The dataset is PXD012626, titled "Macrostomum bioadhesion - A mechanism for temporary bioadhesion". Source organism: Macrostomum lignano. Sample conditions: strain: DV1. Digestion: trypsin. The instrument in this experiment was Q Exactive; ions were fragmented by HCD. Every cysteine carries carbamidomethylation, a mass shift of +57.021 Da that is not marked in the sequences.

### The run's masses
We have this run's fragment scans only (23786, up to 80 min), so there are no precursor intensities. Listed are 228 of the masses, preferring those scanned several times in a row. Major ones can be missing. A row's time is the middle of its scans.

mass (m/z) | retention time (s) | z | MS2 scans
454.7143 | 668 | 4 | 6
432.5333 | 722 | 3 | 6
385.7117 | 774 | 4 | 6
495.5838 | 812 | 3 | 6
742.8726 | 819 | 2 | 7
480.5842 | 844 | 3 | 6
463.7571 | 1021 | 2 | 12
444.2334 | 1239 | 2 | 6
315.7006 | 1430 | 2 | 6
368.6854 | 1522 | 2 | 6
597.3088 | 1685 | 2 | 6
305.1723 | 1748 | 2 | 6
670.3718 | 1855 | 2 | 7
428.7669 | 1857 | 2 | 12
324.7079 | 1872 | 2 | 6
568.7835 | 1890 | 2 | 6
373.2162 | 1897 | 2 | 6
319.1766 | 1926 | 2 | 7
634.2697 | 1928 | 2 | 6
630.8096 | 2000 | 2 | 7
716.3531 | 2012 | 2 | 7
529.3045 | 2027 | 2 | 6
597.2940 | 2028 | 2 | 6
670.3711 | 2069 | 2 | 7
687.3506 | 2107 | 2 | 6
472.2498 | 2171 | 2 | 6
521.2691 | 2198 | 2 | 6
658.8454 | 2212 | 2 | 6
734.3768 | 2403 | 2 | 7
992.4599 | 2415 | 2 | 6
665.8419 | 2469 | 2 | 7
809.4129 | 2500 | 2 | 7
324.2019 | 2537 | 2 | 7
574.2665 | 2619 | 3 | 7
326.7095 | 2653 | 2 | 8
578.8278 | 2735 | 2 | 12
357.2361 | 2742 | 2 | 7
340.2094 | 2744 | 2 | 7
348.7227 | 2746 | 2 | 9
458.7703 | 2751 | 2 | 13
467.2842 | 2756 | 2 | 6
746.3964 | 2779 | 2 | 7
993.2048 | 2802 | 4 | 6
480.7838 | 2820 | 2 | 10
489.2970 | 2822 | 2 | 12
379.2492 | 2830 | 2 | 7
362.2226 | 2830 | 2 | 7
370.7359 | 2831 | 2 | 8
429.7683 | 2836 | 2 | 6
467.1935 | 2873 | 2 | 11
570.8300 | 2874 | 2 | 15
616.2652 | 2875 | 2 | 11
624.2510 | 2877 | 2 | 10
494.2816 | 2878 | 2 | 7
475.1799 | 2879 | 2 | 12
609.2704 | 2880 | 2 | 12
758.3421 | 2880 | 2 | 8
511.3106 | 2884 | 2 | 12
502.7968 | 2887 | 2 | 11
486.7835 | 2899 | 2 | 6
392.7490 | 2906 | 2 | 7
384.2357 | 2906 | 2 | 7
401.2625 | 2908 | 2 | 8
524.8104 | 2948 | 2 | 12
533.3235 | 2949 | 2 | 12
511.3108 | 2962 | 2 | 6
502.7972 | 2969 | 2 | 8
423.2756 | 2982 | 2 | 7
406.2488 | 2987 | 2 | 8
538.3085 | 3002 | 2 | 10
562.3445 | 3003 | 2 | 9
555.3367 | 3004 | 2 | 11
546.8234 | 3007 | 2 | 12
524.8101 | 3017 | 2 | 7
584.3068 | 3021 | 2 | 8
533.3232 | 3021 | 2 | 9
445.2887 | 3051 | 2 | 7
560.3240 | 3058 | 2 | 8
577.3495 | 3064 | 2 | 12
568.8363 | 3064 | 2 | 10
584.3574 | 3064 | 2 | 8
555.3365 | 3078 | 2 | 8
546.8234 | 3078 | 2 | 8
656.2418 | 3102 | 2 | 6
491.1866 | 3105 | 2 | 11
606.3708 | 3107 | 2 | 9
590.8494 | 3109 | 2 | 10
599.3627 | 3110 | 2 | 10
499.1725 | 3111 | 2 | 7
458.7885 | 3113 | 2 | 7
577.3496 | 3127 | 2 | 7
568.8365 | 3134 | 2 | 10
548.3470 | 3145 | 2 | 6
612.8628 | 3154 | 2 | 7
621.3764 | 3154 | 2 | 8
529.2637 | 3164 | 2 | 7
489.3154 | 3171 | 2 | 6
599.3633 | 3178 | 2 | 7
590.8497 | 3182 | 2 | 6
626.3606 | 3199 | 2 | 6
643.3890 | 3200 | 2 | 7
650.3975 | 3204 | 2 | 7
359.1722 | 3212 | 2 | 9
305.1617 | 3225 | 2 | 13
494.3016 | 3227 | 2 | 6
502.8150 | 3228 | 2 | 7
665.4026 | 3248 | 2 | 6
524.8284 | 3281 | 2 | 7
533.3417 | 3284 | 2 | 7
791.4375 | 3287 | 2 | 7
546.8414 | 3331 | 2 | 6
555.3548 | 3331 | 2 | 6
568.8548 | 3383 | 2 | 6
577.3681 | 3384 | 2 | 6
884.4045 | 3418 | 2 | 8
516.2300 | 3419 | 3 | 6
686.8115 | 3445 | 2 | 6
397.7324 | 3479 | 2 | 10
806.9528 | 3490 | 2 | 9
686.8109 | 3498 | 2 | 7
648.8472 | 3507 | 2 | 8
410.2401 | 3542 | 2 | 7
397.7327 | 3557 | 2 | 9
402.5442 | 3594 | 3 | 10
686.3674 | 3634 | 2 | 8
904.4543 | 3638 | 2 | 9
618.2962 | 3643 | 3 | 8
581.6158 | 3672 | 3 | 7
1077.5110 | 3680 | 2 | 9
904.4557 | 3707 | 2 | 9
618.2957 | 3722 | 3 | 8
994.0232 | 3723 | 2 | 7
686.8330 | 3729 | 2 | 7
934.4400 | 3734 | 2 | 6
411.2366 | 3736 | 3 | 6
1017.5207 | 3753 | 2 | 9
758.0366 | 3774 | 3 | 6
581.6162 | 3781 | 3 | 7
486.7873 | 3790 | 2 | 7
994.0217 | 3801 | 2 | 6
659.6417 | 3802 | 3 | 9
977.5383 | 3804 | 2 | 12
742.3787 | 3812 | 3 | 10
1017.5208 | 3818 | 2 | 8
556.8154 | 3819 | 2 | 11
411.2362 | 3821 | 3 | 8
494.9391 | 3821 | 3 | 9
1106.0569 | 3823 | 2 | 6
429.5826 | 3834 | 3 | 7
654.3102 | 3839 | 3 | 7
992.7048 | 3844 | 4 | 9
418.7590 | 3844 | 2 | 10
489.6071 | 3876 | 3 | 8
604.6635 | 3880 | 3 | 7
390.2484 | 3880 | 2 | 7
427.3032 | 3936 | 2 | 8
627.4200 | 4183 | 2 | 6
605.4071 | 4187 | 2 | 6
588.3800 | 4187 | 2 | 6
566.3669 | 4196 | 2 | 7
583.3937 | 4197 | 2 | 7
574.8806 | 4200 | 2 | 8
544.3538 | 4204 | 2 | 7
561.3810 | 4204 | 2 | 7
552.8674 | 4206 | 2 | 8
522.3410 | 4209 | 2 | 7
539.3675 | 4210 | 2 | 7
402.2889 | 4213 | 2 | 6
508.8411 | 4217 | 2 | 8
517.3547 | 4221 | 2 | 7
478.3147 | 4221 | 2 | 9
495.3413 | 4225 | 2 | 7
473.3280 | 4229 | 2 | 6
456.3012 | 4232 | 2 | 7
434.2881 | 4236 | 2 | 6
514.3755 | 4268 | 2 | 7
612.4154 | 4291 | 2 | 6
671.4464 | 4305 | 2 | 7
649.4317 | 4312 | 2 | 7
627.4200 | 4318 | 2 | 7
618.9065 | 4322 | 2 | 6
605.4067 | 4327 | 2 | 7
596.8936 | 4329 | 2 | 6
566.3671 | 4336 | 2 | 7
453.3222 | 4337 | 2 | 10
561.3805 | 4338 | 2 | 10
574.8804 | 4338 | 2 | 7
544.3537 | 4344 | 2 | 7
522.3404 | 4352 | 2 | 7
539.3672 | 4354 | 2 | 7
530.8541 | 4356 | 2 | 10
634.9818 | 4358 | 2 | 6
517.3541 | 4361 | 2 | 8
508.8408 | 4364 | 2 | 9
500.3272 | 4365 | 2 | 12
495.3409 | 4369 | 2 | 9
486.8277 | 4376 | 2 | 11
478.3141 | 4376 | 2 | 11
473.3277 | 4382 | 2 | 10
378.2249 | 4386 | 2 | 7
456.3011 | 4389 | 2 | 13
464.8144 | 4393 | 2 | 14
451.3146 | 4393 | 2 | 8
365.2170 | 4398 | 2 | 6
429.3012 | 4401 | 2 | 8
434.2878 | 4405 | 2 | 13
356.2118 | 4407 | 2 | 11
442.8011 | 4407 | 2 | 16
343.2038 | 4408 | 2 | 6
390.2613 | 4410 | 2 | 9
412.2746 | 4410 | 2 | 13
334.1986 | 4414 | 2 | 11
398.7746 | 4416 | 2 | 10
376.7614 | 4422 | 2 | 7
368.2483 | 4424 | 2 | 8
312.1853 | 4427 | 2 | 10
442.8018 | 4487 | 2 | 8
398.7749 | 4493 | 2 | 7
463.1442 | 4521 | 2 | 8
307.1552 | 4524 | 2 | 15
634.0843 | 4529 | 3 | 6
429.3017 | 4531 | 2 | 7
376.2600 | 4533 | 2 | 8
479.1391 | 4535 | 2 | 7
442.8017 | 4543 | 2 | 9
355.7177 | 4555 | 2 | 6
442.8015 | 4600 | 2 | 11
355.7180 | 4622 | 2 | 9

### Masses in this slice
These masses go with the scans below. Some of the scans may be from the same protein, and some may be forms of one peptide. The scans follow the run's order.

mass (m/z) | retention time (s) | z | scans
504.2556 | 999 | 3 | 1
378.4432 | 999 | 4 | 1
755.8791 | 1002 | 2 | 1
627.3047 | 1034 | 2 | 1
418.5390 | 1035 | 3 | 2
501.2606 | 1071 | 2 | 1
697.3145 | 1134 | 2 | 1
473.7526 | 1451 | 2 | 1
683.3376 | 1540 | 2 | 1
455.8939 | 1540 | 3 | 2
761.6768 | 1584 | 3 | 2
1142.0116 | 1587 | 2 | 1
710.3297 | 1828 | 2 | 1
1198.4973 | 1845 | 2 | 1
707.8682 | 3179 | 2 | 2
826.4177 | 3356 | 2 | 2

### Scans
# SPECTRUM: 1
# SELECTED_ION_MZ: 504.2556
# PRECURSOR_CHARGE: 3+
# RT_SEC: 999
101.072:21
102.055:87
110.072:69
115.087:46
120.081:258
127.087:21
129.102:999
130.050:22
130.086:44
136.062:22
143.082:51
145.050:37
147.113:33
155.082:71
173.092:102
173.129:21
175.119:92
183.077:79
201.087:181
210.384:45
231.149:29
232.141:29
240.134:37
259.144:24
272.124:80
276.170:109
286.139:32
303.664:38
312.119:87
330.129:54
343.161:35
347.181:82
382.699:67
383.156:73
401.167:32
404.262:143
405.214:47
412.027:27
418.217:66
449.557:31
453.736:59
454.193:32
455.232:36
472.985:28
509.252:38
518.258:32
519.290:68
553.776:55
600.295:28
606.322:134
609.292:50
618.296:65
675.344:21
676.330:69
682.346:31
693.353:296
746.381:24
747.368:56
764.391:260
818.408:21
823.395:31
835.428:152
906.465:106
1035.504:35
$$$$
What each peak is: E immonium at 102.055 | internal AA-28 at 115.087 | F immonium at 120.081 | internal AA at 143.082 | internal EA-28 at 173.092 | y1 at 175.119 | internal EA-18 at 183.077 | internal EA at 201.087 | b2-17 at 259.144 | internal AEA at 272.124 | b2 at 276.170 | y5^2+ at 303.664 | internal EAE-18 at 312.119 | internal EAE at 330.129 | internal AEAA at 343.161 | y6^2+ at 347.181 | y7^2+ at 382.699 | internal EAEA at 401.167 | y3 at 404.262 | b3 at 405.214 | y8^2+ at 418.217 | y9^2+ at 453.736 | y13^3+ at 455.232 | y10-18^2+ at 509.252 | y10^2+ at 518.258 | y4 at 519.290 | y11^2+ at 553.776 | y5 at 606.322 | b12-18^2+ at 609.292 | b12^2+ at 618.296 | y6-18 at 675.344 | b6 at 676.330 | y13^2+ at 682.346 | y6 at 693.353 | y7-18 at 746.381 | b7 at 747.368 | y7 at 764.391 | b8 at 818.408 | y8 at 835.428 | y9 at 906.465 | y10 at 1035.504
ID: FKEAEAAASSDKTR, high

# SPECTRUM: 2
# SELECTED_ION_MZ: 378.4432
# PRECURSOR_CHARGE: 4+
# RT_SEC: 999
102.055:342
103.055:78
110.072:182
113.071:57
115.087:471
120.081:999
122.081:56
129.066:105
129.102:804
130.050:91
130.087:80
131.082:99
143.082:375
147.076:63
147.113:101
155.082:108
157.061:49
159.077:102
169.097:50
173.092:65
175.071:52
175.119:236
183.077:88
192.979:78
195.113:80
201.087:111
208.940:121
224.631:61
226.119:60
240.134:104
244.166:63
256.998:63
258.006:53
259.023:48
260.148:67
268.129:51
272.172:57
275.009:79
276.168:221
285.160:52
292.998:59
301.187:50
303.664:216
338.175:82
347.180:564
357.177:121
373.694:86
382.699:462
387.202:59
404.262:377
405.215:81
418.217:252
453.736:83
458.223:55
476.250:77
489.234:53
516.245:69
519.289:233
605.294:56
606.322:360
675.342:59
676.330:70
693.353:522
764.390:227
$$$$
The same neutral mass as scan 1, in a different charge state and at about the same time. Recurring here: that scan's y5, y5^2+, y6, y6^2+, y7, y7^2+, y8^2+ and y9^2+.
What each peak is: E immonium at 102.055 | internal AA-28 at 115.087 | F immonium at 120.081 | internal AS-28 at 131.082 | internal AA at 143.082 | internal SS-28 at 147.076 | internal SS-18 at 157.061 | internal AS at 159.077 | internal EA-28 at 173.092 | internal SS at 175.071 | y1 at 175.119 | internal EA-18 at 183.077 | internal EA at 201.087 | y4^2+ at 260.148 | b2 at 276.168 | y5^2+ at 303.664 | y6-18^2+ at 338.175 | y6^2+ at 347.180 | y7-18^2+ at 373.694 | y7^2+ at 382.699 | b3-18 at 387.202 | y3 at 404.262 | b3 at 405.215 | y8^2+ at 418.217 | y9^2+ at 453.736 | internal KEAE at 458.223 | b4 at 476.250 | y4 at 519.289 | b5 at 605.294 | y5 at 606.322 | y6-18 at 675.342 | b6 at 676.330 | y6 at 693.353 | y7 at 764.390
ID: FKEAEAAASSDKTR, high

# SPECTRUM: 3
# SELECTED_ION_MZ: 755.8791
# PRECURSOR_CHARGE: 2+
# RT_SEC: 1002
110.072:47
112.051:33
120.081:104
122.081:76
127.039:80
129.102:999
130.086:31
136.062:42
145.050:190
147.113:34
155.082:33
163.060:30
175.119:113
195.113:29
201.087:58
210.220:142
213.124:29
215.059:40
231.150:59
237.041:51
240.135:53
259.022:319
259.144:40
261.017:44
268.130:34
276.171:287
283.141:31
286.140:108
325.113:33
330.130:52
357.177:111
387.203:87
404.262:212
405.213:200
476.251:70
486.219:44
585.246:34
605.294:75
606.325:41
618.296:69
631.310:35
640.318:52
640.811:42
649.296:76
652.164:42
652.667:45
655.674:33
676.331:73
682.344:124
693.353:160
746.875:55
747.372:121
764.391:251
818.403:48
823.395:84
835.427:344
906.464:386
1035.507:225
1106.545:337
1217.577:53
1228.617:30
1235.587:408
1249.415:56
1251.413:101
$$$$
The same neutral mass as scan 2, in a different charge state and at about the same time. Shared peaks include scan 2's b4, b5, b6, y1, y3, y5, y6 and y7.
What each peak is: F immonium at 120.081 | y1 at 175.119 | internal EA at 201.087 | b2-17 at 259.144 | b2 at 276.171 | internal EAE at 330.130 | b3-18 at 387.203 | y3 at 404.262 | b3 at 405.213 | b4 at 476.251 | b5 at 605.294 | y5 at 606.325 | b12^2+ at 618.296 | b6 at 676.331 | y13^2+ at 682.344 | y6 at 693.353 | prec-18^2+ at 746.875 | b7 at 747.372 | y7 at 764.391 | b8 at 818.403 | y8 at 835.427 | y9 at 906.464 | y10 at 1035.507 | y11 at 1106.545 | b12-18 at 1217.577 | b12 at 1235.587
ID: FKEAEAAASSDKTR, high

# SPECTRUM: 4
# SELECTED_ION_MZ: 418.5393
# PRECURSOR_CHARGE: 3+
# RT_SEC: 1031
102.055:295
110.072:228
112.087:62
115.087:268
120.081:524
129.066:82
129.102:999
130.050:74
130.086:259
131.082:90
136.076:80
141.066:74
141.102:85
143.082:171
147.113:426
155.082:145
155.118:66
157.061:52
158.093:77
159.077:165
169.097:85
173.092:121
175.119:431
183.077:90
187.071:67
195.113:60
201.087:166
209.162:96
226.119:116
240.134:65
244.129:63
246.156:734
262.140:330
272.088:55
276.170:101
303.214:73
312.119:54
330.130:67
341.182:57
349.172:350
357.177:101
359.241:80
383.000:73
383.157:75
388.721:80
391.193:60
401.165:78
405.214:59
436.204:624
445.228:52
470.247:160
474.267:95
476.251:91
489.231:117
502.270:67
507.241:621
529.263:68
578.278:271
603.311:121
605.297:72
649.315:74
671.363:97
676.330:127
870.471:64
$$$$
Relative to scan 3, this peptide measures about 257.15 Da lighter. Shared peaks include that scan's b2, b3, b4, b5 and b6. Moved by the same mass: that scan's y3 to 147.113 (y1 here), y5 to 349.172 (y3 here), y6 to 436.204 (y4 here), y7 to 507.241 (y5 here), y8 to 578.278 (y6 here).
What each peak is: E immonium at 102.055 | F immonium at 120.081 | y1-18 at 129.102 | y1-17 at 130.086 | y1 at 147.113 | y2-18 at 244.129 | y2 at 262.140 | b2 at 276.170 | internal EAE-18 at 312.119 | internal EAE at 330.130 | y3 at 349.172 | internal EAEA at 401.165 | b3 at 405.214 | y4 at 436.204 | b4 at 476.251 | y5-18 at 489.231 | y5 at 507.241 | y6 at 578.278 | b5 at 605.297 | y7 at 649.315 | b6 at 676.330
ID: FKEAEAAASSDK, high

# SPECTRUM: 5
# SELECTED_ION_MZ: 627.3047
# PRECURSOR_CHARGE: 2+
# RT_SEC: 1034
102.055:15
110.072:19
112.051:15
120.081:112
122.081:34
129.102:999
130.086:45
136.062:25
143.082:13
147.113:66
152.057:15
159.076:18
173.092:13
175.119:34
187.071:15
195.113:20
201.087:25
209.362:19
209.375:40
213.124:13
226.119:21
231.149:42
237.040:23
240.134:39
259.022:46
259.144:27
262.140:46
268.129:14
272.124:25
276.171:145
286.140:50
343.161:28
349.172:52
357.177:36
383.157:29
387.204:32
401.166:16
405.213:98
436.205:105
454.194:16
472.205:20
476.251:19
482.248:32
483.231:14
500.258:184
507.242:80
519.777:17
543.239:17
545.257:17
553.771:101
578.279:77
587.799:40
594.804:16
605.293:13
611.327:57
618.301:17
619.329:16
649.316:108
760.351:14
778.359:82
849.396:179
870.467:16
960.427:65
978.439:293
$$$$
The same neutral mass as scan 4, in a different charge state and at about the same time. The peaks in common include that scan's b5, y1, y2, y3, y4, y5, y6 and y7.
What each peak is: E immonium at 102.055 | F immonium at 120.081 | y1-18 at 129.102 | y1-17 at 130.086 | internal AA at 143.082 | y1 at 147.113 | internal AS at 159.076 | internal EA-28 at 173.092 | internal EA at 201.087 | b2-17 at 259.144 | y2 at 262.140 | internal AEA at 272.124 | b2 at 276.171 | internal AEAA at 343.161 | y3 at 349.172 | b3-18 at 387.204 | internal EAEA at 401.166 | b3 at 405.213 | y4 at 436.205 | b4 at 476.251 | y5 at 507.242 | y11-17^2+ at 545.257 | y11^2+ at 553.771 | y6 at 578.279 | b5 at 605.293 | prec-18^2+ at 618.301 | y7 at 649.316 | y8-18 at 760.351 | y8 at 778.359 | y9 at 849.396 | y10-18 at 960.427 | y10 at 978.439
ID: FKEAEAAASSDK, high

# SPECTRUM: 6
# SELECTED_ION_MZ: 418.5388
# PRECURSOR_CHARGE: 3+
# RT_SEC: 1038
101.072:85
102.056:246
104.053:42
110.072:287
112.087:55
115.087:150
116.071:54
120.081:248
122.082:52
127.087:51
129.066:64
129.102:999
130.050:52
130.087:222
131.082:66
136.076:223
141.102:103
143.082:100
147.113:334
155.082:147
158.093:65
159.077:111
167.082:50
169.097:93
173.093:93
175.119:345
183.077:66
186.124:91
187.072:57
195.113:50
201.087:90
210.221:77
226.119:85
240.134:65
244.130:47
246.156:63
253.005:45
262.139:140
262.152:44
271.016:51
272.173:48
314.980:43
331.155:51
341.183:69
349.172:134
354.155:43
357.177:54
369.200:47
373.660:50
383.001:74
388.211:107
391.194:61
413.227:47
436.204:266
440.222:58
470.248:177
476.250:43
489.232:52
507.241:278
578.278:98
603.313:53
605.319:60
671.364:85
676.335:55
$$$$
Same neutral mass as scan 5, in a different charge state and at about the same time. Shared peaks include scan 5's b4, y1, y2, y3, y4, y5 and y6.
What each peak is: E immonium at 102.056 | F immonium at 120.081 | y1-18 at 129.102 | y1-17 at 130.087 | y1 at 147.113 | y2-18 at 244.130 | y2 at 262.139 | y3 at 349.172 | y4 at 436.204 | b4 at 476.250 | y5-18 at 489.232 | y5 at 507.241 | y6 at 578.278 | b6 at 676.335
ID: FKEAEAAASSDK, high

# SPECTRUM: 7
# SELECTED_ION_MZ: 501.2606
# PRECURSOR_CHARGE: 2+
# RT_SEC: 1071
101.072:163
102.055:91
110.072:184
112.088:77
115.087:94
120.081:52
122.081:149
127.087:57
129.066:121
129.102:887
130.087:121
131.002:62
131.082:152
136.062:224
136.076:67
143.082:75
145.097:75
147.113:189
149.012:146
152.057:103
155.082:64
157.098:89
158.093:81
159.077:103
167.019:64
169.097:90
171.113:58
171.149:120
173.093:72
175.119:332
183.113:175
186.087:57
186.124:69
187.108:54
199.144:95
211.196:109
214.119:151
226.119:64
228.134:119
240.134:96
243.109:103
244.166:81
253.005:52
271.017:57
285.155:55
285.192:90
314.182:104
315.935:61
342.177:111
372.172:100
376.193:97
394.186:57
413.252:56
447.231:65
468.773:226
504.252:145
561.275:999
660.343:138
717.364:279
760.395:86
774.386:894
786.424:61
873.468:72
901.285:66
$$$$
What each peak is: a2 at 101.072 | R-17 immonium at 112.088 | b2 at 129.066 | y1-17 at 158.093 | y1 at 175.119 | internal GGA at 186.087 | internal VGG at 214.119 | b3 at 228.134 | internal GGAG at 243.109 | b4 at 285.155 | a5 at 314.182 | b5 at 342.177 | y4 at 376.193 | y5 at 447.231 | y6 at 504.252 | y7 at 561.275 | y8 at 660.343 | y9 at 717.364 | y10 at 774.386
ID: GAVGGVGGAGGSR, high

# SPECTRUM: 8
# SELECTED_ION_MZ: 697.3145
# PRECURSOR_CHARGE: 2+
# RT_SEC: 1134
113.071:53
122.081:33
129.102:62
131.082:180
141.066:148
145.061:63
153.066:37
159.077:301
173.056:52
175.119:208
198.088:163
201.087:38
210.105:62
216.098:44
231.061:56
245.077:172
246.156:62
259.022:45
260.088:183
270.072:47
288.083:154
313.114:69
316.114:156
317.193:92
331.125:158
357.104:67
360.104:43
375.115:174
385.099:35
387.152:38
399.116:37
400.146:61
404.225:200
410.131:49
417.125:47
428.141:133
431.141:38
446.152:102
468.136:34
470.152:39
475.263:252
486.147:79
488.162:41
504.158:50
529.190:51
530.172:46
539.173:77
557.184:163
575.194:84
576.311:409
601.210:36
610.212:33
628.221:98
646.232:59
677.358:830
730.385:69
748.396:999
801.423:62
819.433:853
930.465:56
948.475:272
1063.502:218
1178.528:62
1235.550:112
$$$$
What each peak is: a2 at 131.082 | b2-18 at 141.066 | internal SG at 145.061 | b2 at 159.077 | internal GD at 173.056 | y1 at 175.119 | b3-18 at 198.088 | internal EA at 201.087 | b3 at 216.098 | internal DD at 231.061 | internal DE at 245.077 | y2 at 246.156 | internal SGD at 260.088 | internal GDD at 288.083 | b4-18 at 313.114 | internal DEA at 316.114 | y3 at 317.193 | b4 at 331.125 | internal DDE at 360.104 | internal SGDD at 375.115 | internal DEAA at 387.152 | y4 at 404.225 | internal GDDE at 417.125 | b5-18 at 428.141 | internal DDEA at 431.141 | b5 at 446.152 | y5 at 475.263 | b6-18 at 557.184 | b6 at 575.194 | y6 at 576.311 | b7-18 at 628.221 | b7 at 646.232 | y7 at 677.358 | y8-18 at 730.385 | y8 at 748.396 | y9-18 at 801.423 | y9 at 819.433 | y10-18 at 930.465 | y10 at 948.475 | y11 at 1063.502 | y12 at 1178.528 | y13 at 1235.550
ID: ASGDDEAATTASAAR, high

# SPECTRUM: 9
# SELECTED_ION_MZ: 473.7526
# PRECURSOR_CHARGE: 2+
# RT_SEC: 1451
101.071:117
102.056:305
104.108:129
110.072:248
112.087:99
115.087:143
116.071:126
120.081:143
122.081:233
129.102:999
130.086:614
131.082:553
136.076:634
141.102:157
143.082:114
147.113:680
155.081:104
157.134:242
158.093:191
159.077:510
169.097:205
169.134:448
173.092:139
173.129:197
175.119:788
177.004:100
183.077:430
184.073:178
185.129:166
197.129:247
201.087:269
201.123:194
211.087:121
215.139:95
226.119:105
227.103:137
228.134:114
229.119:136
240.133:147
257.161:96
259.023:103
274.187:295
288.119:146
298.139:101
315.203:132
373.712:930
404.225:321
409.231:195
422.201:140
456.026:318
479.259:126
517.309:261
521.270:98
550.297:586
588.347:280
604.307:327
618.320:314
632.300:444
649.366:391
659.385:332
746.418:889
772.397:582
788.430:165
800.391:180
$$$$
What each peak is: E immonium at 102.056 | R-17 immonium at 112.087 | a2 at 131.082 | y1-17 at 158.093 | b2 at 159.077 | y1 at 175.119 | b3 at 288.119 | y4 at 404.225 | y5 at 517.309 | y6 at 588.347 | y7 at 659.385 | y8 at 788.430
ID: SAEAALSAAR, high

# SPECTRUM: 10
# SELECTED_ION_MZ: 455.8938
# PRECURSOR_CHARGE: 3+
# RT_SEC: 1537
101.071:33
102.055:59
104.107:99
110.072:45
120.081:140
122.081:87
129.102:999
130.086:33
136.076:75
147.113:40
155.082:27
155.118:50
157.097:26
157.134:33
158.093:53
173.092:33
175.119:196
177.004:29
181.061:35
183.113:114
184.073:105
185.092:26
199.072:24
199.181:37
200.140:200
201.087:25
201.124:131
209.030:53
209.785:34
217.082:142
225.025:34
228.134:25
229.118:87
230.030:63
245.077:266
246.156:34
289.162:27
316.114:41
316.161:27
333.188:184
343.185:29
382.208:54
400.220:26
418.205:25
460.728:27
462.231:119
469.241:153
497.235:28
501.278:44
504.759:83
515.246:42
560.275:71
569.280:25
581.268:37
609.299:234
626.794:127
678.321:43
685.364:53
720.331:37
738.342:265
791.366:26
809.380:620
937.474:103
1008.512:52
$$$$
What each peak is: E immonium at 102.055 | F immonium at 120.081 | y1-17 at 158.093 | internal EA-28 at 173.092 | y1 at 175.119 | internal ES-18 at 199.072 | internal AK at 200.140 | internal EA at 201.087 | a2 at 201.124 | internal ES at 217.082 | b2 at 229.118 | internal DE at 245.077 | y2 at 246.156 | internal DEA at 316.114 | y3-17 at 316.161 | y3 at 333.188 | internal EAKA at 400.220 | y8-17^2+ at 460.728 | y4 at 462.231 | y8^2+ at 469.241 | y9^2+ at 504.759 | y10-18^2+ at 560.275 | y10^2+ at 569.280 | y5 at 609.299 | y11^2+ at 626.794 | y6-18 at 720.331 | y6 at 738.342 | y7-18 at 791.366 | y7 at 809.380 | y8 at 937.474 | y9 at 1008.512
ID: IDEAKAEFESAR, high

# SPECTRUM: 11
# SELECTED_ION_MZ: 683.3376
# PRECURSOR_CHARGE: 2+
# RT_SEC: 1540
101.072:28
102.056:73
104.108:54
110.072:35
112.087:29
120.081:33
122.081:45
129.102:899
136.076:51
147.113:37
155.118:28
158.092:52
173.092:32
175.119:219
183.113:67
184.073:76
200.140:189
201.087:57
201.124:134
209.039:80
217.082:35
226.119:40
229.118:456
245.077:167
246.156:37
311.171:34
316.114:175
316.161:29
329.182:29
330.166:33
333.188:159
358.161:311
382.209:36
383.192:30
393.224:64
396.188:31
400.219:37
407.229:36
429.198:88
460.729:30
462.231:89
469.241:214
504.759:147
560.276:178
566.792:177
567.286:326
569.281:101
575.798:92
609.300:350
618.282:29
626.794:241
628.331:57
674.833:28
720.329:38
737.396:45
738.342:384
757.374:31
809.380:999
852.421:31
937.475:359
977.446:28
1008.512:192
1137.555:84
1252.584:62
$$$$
The same neutral mass as scan 10, in a different charge state and at about the same time. Recurring here: that scan's y6, y7, y8, y8^2+, y9, y9^2+, y10^2+ and y11^2+.
What each peak is: E immonium at 102.056 | R-17 immonium at 112.087 | F immonium at 120.081 | y1-17 at 158.092 | internal EA-28 at 173.092 | y1 at 175.119 | internal AK at 200.140 | internal EA at 201.087 | a2 at 201.124 | internal ES at 217.082 | b2 at 229.118 | internal DE at 245.077 | y2 at 246.156 | internal EAK-18 at 311.171 | internal DEA at 316.114 | y3-17 at 316.161 | internal EAK at 329.182 | a3 at 330.166 | y3 at 333.188 | b3 at 358.161 | y7-18^2+ at 396.188 | internal EAKA at 400.219 | b4 at 429.198 | y8-17^2+ at 460.729 | y4 at 462.231 | y8^2+ at 469.241 | y9^2+ at 504.759 | y10-18^2+ at 560.276 | y10^2+ at 569.281 | y5 at 609.300 | y11-17^2+ at 618.282 | y11^2+ at 626.794 | b6 at 628.331 | y6-18 at 720.329 | y6 at 738.342 | b7 at 757.374 | y7 at 809.380 | y8 at 937.475 | y9 at 1008.512 | y10 at 1137.555 | y11 at 1252.584
ID: IDEAKAEFESAR, high

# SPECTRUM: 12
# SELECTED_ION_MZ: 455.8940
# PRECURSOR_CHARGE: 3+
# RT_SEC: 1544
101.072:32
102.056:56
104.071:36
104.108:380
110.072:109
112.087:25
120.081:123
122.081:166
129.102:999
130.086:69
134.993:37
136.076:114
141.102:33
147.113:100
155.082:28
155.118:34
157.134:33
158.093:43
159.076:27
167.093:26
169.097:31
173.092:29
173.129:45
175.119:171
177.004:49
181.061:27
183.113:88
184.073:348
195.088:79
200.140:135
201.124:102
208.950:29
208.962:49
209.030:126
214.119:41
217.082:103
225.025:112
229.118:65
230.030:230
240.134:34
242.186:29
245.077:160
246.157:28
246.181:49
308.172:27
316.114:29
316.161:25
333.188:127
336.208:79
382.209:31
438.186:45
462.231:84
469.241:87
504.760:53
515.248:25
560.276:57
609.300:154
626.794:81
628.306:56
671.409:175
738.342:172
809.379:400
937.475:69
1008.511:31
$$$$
Same neutral mass as scan 11, in a different charge state and at about the same time. The peaks in common include that scan's y5, y6, y7, y8, y8^2+, y9, y9^2+ and y11^2+.
What each peak is: E immonium at 102.056 | R-17 immonium at 112.087 | F immonium at 120.081 | y1-17 at 158.093 | y1 at 175.119 | a2 at 201.124 | b2 at 229.118 | y2 at 246.157 | internal DEA at 316.114 | y3-17 at 316.161 | y3 at 333.188 | y4 at 462.231 | y8^2+ at 469.241 | y9^2+ at 504.760 | y10-18^2+ at 560.276 | y5 at 609.300 | y11^2+ at 626.794 | y6 at 738.342 | y7 at 809.379 | y8 at 937.475 | y9 at 1008.511
ID: IDEAKAEFESAR, high

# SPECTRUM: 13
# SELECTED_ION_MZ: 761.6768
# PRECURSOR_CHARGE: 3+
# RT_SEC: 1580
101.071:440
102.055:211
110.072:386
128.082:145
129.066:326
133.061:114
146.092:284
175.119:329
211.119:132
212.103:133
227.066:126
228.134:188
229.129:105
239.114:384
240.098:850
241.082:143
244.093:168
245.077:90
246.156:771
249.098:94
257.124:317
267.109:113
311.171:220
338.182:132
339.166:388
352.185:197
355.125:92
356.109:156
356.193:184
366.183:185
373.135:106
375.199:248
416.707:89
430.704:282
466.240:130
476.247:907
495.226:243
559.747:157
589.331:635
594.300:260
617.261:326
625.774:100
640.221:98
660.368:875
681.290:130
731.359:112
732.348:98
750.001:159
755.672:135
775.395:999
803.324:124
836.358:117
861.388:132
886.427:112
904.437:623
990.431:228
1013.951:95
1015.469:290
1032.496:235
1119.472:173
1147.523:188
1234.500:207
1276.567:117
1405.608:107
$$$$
What each peak is: a1 at 101.071 | E immonium at 102.055 | H immonium at 110.072 | y1 at 175.119 | internal ED-18 at 227.066 | internal QV at 228.134 | a2 at 229.129 | b2-18 at 239.114 | b2-17 at 240.098 | internal DQ at 244.093 | internal ED at 245.077 | y2 at 246.156 | internal HE-18 at 249.098 | b2 at 257.124 | internal HE at 267.109 | b3-18 at 338.182 | b3-17 at 339.166 | internal EDQ-18 at 355.125 | b3 at 356.193 | b6-18^2+ at 366.183 | internal EDQ at 373.135 | y3 at 375.199 | b7-18^2+ at 430.704 | b4-18 at 466.240 | y4 at 476.247 | b8-18^2+ at 495.226 | b9-18^2+ at 559.747 | y5 at 589.331 | b5-18 at 594.300 | b10-18^2+ at 617.261 | y6 at 660.368 | b11-18^2+ at 681.290 | b6-18 at 731.359 | b6-17 at 732.348 | prec-18^3+ at 755.672 | y7 at 775.395 | b13-18^2+ at 803.324 | y14^2+ at 836.358 | b7-17 at 861.388 | y8-18 at 886.427 | y8 at 904.437 | b8-17 at 990.431 | y17^2+ at 1013.951 | y9-17 at 1015.469 | y9 at 1032.496 | b9-17 at 1119.472 | y10 at 1147.523 | b10-17 at 1234.500 | y11 at 1276.567 | y12 at 1405.608
ID: QQVQQHEEEDQEDALTEAR, high

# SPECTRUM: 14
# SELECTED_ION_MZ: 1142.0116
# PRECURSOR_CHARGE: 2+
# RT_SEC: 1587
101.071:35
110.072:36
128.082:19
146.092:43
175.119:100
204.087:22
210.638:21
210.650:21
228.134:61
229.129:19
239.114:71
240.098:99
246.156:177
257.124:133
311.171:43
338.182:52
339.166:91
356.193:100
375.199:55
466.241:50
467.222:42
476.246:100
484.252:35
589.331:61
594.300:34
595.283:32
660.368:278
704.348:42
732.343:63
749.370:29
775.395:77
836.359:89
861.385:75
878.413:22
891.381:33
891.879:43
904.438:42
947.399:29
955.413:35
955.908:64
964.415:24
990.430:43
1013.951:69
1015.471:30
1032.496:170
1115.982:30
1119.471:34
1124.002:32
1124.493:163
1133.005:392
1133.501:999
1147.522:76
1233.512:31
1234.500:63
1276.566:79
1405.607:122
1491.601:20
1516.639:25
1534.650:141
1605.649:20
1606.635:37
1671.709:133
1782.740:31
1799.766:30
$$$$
Same neutral mass as scan 13, at another charge and at about the same time. The peaks in common include that scan's y7, y8, y9, y10, y11, y12, y14^2+ and y17^2+.
What each peak is: a1 at 101.071 | H immonium at 110.072 | y1 at 175.119 | internal QV at 228.134 | a2 at 229.129 | b2-18 at 239.114 | b2-17 at 240.098 | y2 at 246.156 | b2 at 257.124 | b3-18 at 338.182 | b3-17 at 339.166 | b3 at 356.193 | y3 at 375.199 | b4-18 at 466.241 | b4-17 at 467.222 | y4 at 476.246 | b4 at 484.252 | y5 at 589.331 | b5-18 at 594.300 | b5-17 at 595.283 | y6 at 660.368 | b6-17 at 732.343 | b6 at 749.370 | y7 at 775.395 | y14^2+ at 836.359 | b7-17 at 861.385 | b7 at 878.413 | y15-18^2+ at 891.381 | y15-17^2+ at 891.879 | y8 at 904.438 | y16-18^2+ at 955.413 | y16-17^2+ at 955.908 | y16^2+ at 964.415 | b8-17 at 990.430 | y17^2+ at 1013.951 | y9-17 at 1015.471 | y9 at 1032.496 | b9-17 at 1119.471 | prec-18^2+ at 1133.005 | prec-17^2+ at 1133.501 | y10 at 1147.522 | b10-18 at 1233.512 | b10-17 at 1234.500 | y11 at 1276.566 | y12 at 1405.607 | b12-17 at 1491.601 | y13-18 at 1516.639 | y13 at 1534.650 | b13-18 at 1605.649 | b13-17 at 1606.635 | y14 at 1671.709 | y15-17 at 1782.740 | y15 at 1799.766
ID: QQVQQHEEEDQEDALTEAR, high

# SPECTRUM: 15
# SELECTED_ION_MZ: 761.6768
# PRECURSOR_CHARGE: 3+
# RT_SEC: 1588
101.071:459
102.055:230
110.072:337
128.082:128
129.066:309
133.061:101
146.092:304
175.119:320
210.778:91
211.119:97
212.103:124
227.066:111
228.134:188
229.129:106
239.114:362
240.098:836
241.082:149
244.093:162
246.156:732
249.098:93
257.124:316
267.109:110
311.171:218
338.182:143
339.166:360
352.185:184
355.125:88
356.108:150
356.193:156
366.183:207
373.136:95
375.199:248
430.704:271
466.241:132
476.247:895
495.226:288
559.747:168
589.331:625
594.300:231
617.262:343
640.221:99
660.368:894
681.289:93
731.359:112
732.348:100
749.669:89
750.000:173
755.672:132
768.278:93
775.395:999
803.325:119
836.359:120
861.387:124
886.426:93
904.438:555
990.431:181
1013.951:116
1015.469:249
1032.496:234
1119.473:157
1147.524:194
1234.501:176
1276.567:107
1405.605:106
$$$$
The same precursor as scan 13 and at about the same time. Shared peaks include that scan's y7, y8, y9, y10, y11, y12, y14^2+ and y17^2+.
What each peak is: a1 at 101.071 | E immonium at 102.055 | H immonium at 110.072 | y1 at 175.119 | internal QV at 228.134 | a2 at 229.129 | b2-18 at 239.114 | b2-17 at 240.098 | internal DQ at 244.093 | y2 at 246.156 | internal HE-18 at 249.098 | b2 at 257.124 | internal HE at 267.109 | b3-18 at 338.182 | b3-17 at 339.166 | internal EDQ-18 at 355.125 | b3 at 356.193 | b6-18^2+ at 366.183 | internal EDQ at 373.136 | y3 at 375.199 | b7-18^2+ at 430.704 | b4-18 at 466.241 | y4 at 476.247 | b8-18^2+ at 495.226 | b9-18^2+ at 559.747 | y5 at 589.331 | b5-18 at 594.300 | b10-18^2+ at 617.262 | y6 at 660.368 | b11-18^2+ at 681.289 | b6-18 at 731.359 | b6-17 at 732.348 | prec-18^3+ at 755.672 | y7 at 775.395 | b13-18^2+ at 803.325 | y14^2+ at 836.359 | b7-17 at 861.387 | y8-18 at 886.426 | y8 at 904.438 | b8-17 at 990.431 | y17^2+ at 1013.951 | y9-17 at 1015.469 | y9 at 1032.496 | b9-17 at 1119.473 | y10 at 1147.524 | b10-17 at 1234.501 | y11 at 1276.567 | y12 at 1405.605
ID: QQVQQHEEEDQEDALTEAR, high

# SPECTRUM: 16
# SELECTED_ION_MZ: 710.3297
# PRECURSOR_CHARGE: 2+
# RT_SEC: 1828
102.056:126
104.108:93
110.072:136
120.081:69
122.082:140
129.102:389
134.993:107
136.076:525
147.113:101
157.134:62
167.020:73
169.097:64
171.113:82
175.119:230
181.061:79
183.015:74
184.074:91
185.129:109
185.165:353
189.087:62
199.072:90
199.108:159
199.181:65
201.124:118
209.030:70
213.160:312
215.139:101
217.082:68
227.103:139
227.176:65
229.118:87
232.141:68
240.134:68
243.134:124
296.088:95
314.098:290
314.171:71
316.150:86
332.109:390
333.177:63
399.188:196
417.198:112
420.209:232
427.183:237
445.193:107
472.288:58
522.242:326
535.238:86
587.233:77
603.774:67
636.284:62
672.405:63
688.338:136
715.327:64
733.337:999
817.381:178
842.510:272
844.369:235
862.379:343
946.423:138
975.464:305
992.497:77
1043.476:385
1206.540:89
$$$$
What each peak is: a1 at 102.056 | y1-18 at 129.102 | y1 at 147.113 | a2 at 189.087 | b2-18 at 199.072 | b2 at 217.082 | b3-18 at 314.098 | y3-17 at 316.150 | b3 at 332.109 | y3 at 333.177 | a4 at 417.198 | y4 at 420.209 | b4-18 at 427.183 | b4 at 445.193 | y5 at 535.238 | internal PTDSGE at 587.233 | y6 at 636.284 | y7-18 at 715.327 | y7 at 733.337 | y8-18 at 844.369 | y8 at 862.379 | y9 at 975.464
ID: ESDLLEPTDSGEK, high
Probable co-eluting peptide: LVYPEEGQNVDR/2 at m/z 709.85, with y1 at 175.119 | b2 at 213.160 | y6 at 688.338 | y7 at 817.381 | y8 at 946.423 | y9 at 1043.476 | y10 at 1206.540

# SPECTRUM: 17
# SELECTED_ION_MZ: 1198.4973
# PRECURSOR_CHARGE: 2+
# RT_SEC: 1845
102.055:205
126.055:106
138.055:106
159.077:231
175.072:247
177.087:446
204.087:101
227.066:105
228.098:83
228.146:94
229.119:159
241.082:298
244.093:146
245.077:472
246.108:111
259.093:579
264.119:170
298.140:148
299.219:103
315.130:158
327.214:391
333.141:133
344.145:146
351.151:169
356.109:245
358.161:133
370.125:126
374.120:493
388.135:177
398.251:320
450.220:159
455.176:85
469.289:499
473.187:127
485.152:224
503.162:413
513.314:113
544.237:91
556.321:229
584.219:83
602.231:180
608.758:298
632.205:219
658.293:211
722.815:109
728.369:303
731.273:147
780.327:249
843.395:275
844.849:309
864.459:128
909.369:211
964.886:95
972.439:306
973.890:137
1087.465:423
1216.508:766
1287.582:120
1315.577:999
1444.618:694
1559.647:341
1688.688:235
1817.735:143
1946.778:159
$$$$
What each peak is: E immonium at 102.055 | y2-18 at 159.077 | internal SS at 175.072 | y2 at 177.087 | internal DE-18 at 227.066 | b2 at 228.146 | internal EV at 229.119 | internal EE-18 at 241.082 | internal DE at 245.077 | y3-18 at 246.108 | internal EE at 259.093 | y3 at 264.119 | a3 at 299.219 | b3 at 327.214 | y4-18 at 333.141 | internal DEV at 344.145 | y4 at 351.151 | internal EDE-18 at 356.109 | internal EVE at 358.161 | internal EEE-18 at 370.125 | internal EDE at 374.120 | internal EEE at 388.135 | b4 at 398.251 | y5 at 450.220 | b5 at 469.289 | internal EDEV at 473.187 | internal EDEE at 503.162 | b11^2+ at 544.237 | b6 at 556.321 | b12^2+ at 608.758 | b13^2+ at 658.293 | b14^2+ at 722.815 | b8 at 728.369 | b15^2+ at 780.327 | b9 at 843.395 | b16^2+ at 844.849 | b17^2+ at 909.369 | b18-18^2+ at 964.886 | b10 at 972.439 | b18^2+ at 973.890 | b11 at 1087.465 | b12 at 1216.508 | a13 at 1287.582 | b13 at 1315.577 | b14 at 1444.618 | b15 at 1559.647 | b16 at 1688.688 | b17 at 1817.735 | b18 at 1946.778
ID: RAVAASGDDEDEVEDEEEVSSSA, high

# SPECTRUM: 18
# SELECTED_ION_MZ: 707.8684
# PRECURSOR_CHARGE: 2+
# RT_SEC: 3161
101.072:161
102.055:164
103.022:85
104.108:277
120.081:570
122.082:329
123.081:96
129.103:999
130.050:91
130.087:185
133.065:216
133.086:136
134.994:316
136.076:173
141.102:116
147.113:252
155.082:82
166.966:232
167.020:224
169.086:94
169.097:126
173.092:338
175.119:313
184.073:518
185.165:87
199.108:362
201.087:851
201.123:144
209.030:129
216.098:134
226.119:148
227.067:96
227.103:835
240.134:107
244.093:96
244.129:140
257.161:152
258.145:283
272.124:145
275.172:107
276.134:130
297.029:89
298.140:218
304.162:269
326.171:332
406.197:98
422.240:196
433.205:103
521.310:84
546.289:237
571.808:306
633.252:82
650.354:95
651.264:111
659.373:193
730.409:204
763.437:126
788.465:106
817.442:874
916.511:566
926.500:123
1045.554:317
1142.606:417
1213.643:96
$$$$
What each peak is: nothing assigned
ID: none found
Part of the spectrum fits: AEAPEVSAILEER/2 at m/z 707.36, with y1 at 175.119 | b2 at 201.087 | b3 at 272.124 | y2 at 304.162 | y3 at 433.205 | y4 at 546.289 | y5 at 659.373 | y6 at 730.409 | y7 at 817.442 | y8 at 916.511 | y9 at 1045.554 | y10 at 1142.606 | y11 at 1213.643

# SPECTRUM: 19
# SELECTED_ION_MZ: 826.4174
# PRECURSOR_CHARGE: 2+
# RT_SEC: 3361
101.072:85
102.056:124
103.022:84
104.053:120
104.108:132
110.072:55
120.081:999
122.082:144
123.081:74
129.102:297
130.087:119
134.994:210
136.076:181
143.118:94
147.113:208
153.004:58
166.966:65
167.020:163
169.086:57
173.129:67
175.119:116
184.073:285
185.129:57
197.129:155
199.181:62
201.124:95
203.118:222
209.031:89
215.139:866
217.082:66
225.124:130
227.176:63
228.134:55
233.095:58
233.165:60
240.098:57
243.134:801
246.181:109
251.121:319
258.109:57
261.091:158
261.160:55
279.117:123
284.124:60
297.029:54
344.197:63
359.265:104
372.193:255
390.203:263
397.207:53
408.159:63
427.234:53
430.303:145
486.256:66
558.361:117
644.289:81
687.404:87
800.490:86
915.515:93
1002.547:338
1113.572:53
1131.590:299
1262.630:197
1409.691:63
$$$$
What each peak is: Q immonium at 101.072 | a1 at 102.056 | M immonium at 104.053 | F immonium at 120.081 | y1-18 at 129.102 | y1-17 at 130.087 | y1 at 147.113 | internal AL at 185.129 | a2 at 215.139 | internal ES at 217.082 | b2-18 at 225.124 | internal ME-28 at 233.095 | internal LF-28 at 233.165 | internal EQ-18 at 240.098 | b2 at 243.134 | y2 at 246.181 | internal FM-28 at 251.121 | internal EQ at 258.109 | internal ME at 261.091 | internal LF at 261.160 | internal FM at 279.117 | y3 at 359.265 | b3-18 at 372.193 | b3 at 390.203 | internal FME at 408.159 | y4 at 430.303 | y5 at 558.361 | y6 at 687.404 | y7 at 800.490 | y8 at 915.515 | y9 at 1002.547 | y10-18 at 1113.572 | y10 at 1131.590 | y11 at 1262.630 | y12 at 1409.691
ID: ELFMESDLEQALVK, high

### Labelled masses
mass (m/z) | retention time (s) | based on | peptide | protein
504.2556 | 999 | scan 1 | FKEAEAAASSDKTR | TPR_REGION domain-containing protein (A0A1I8GFV9)
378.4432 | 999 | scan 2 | FKEAEAAASSDKTR | TPR_REGION domain-containing protein (A0A1I8GFV9)
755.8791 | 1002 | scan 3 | FKEAEAAASSDKTR | TPR_REGION domain-containing protein (A0A1I8GFV9)
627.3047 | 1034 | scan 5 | FKEAEAAASSDK | TPR_REGION domain-containing protein (A0A1I8GFV9)
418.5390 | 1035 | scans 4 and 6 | FKEAEAAASSDK | TPR_REGION domain-containing protein (A0A1I8GFV9)
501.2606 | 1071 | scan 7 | GAVGGVGGAGGSR | Uncharacterized protein (A0A267F2Q6)
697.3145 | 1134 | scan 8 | ASGDDEAATTASAAR | TPR_REGION domain-containing protein (A0A1I8GFV9)
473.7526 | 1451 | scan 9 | SAEAALSAAR | Uncharacterized protein (A0A267F2Q6)
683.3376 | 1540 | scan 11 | IDEAKAEFESAR | TPR_REGION domain-containing protein (A0A1I8GFV9)
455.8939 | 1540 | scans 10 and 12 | IDEAKAEFESAR | TPR_REGION domain-containing protein (A0A1I8GFV9)
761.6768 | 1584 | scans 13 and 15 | QQVQQHEEEDQEDALTEAR | TPR_REGION domain-containing protein (A0A1I8GFV9)
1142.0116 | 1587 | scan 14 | QQVQQHEEEDQEDALTEAR | TPR_REGION domain-containing protein (A0A1I8GFV9)
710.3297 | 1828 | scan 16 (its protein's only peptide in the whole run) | ESDLLEPTDSGEK | Uncharacterized protein (A0A267FLR4) (rests on one peptide)
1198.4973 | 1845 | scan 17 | RAVAASGDDEDEVEDEEEVSSSA | TPR_REGION domain-containing protein (A0A1I8GFV9)
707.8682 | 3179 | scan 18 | unlabelled | -
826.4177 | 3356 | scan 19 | ELFMESDLEQALVK | TPR_REGION domain-containing protein (A0A1I8GFV9)

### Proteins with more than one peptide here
- Scans 1, 2, 3, 4, 5, 6, 8, 10, 11, 12, 13, 14, 15, 17 and 19: 7 peptides of TPR_REGION domain-containing protein (A0A1I8GFV9). These scans cover residues 6-52, 93-107, 126-137 and 277-299 of its 299 residues.
- Scans 7 and 9: 2 peptides of Uncharacterized protein (BOX15_Mlig013043g1, A0A267F2Q6). These scans cover residues 85-97 and 895-904 of its 1317 residues.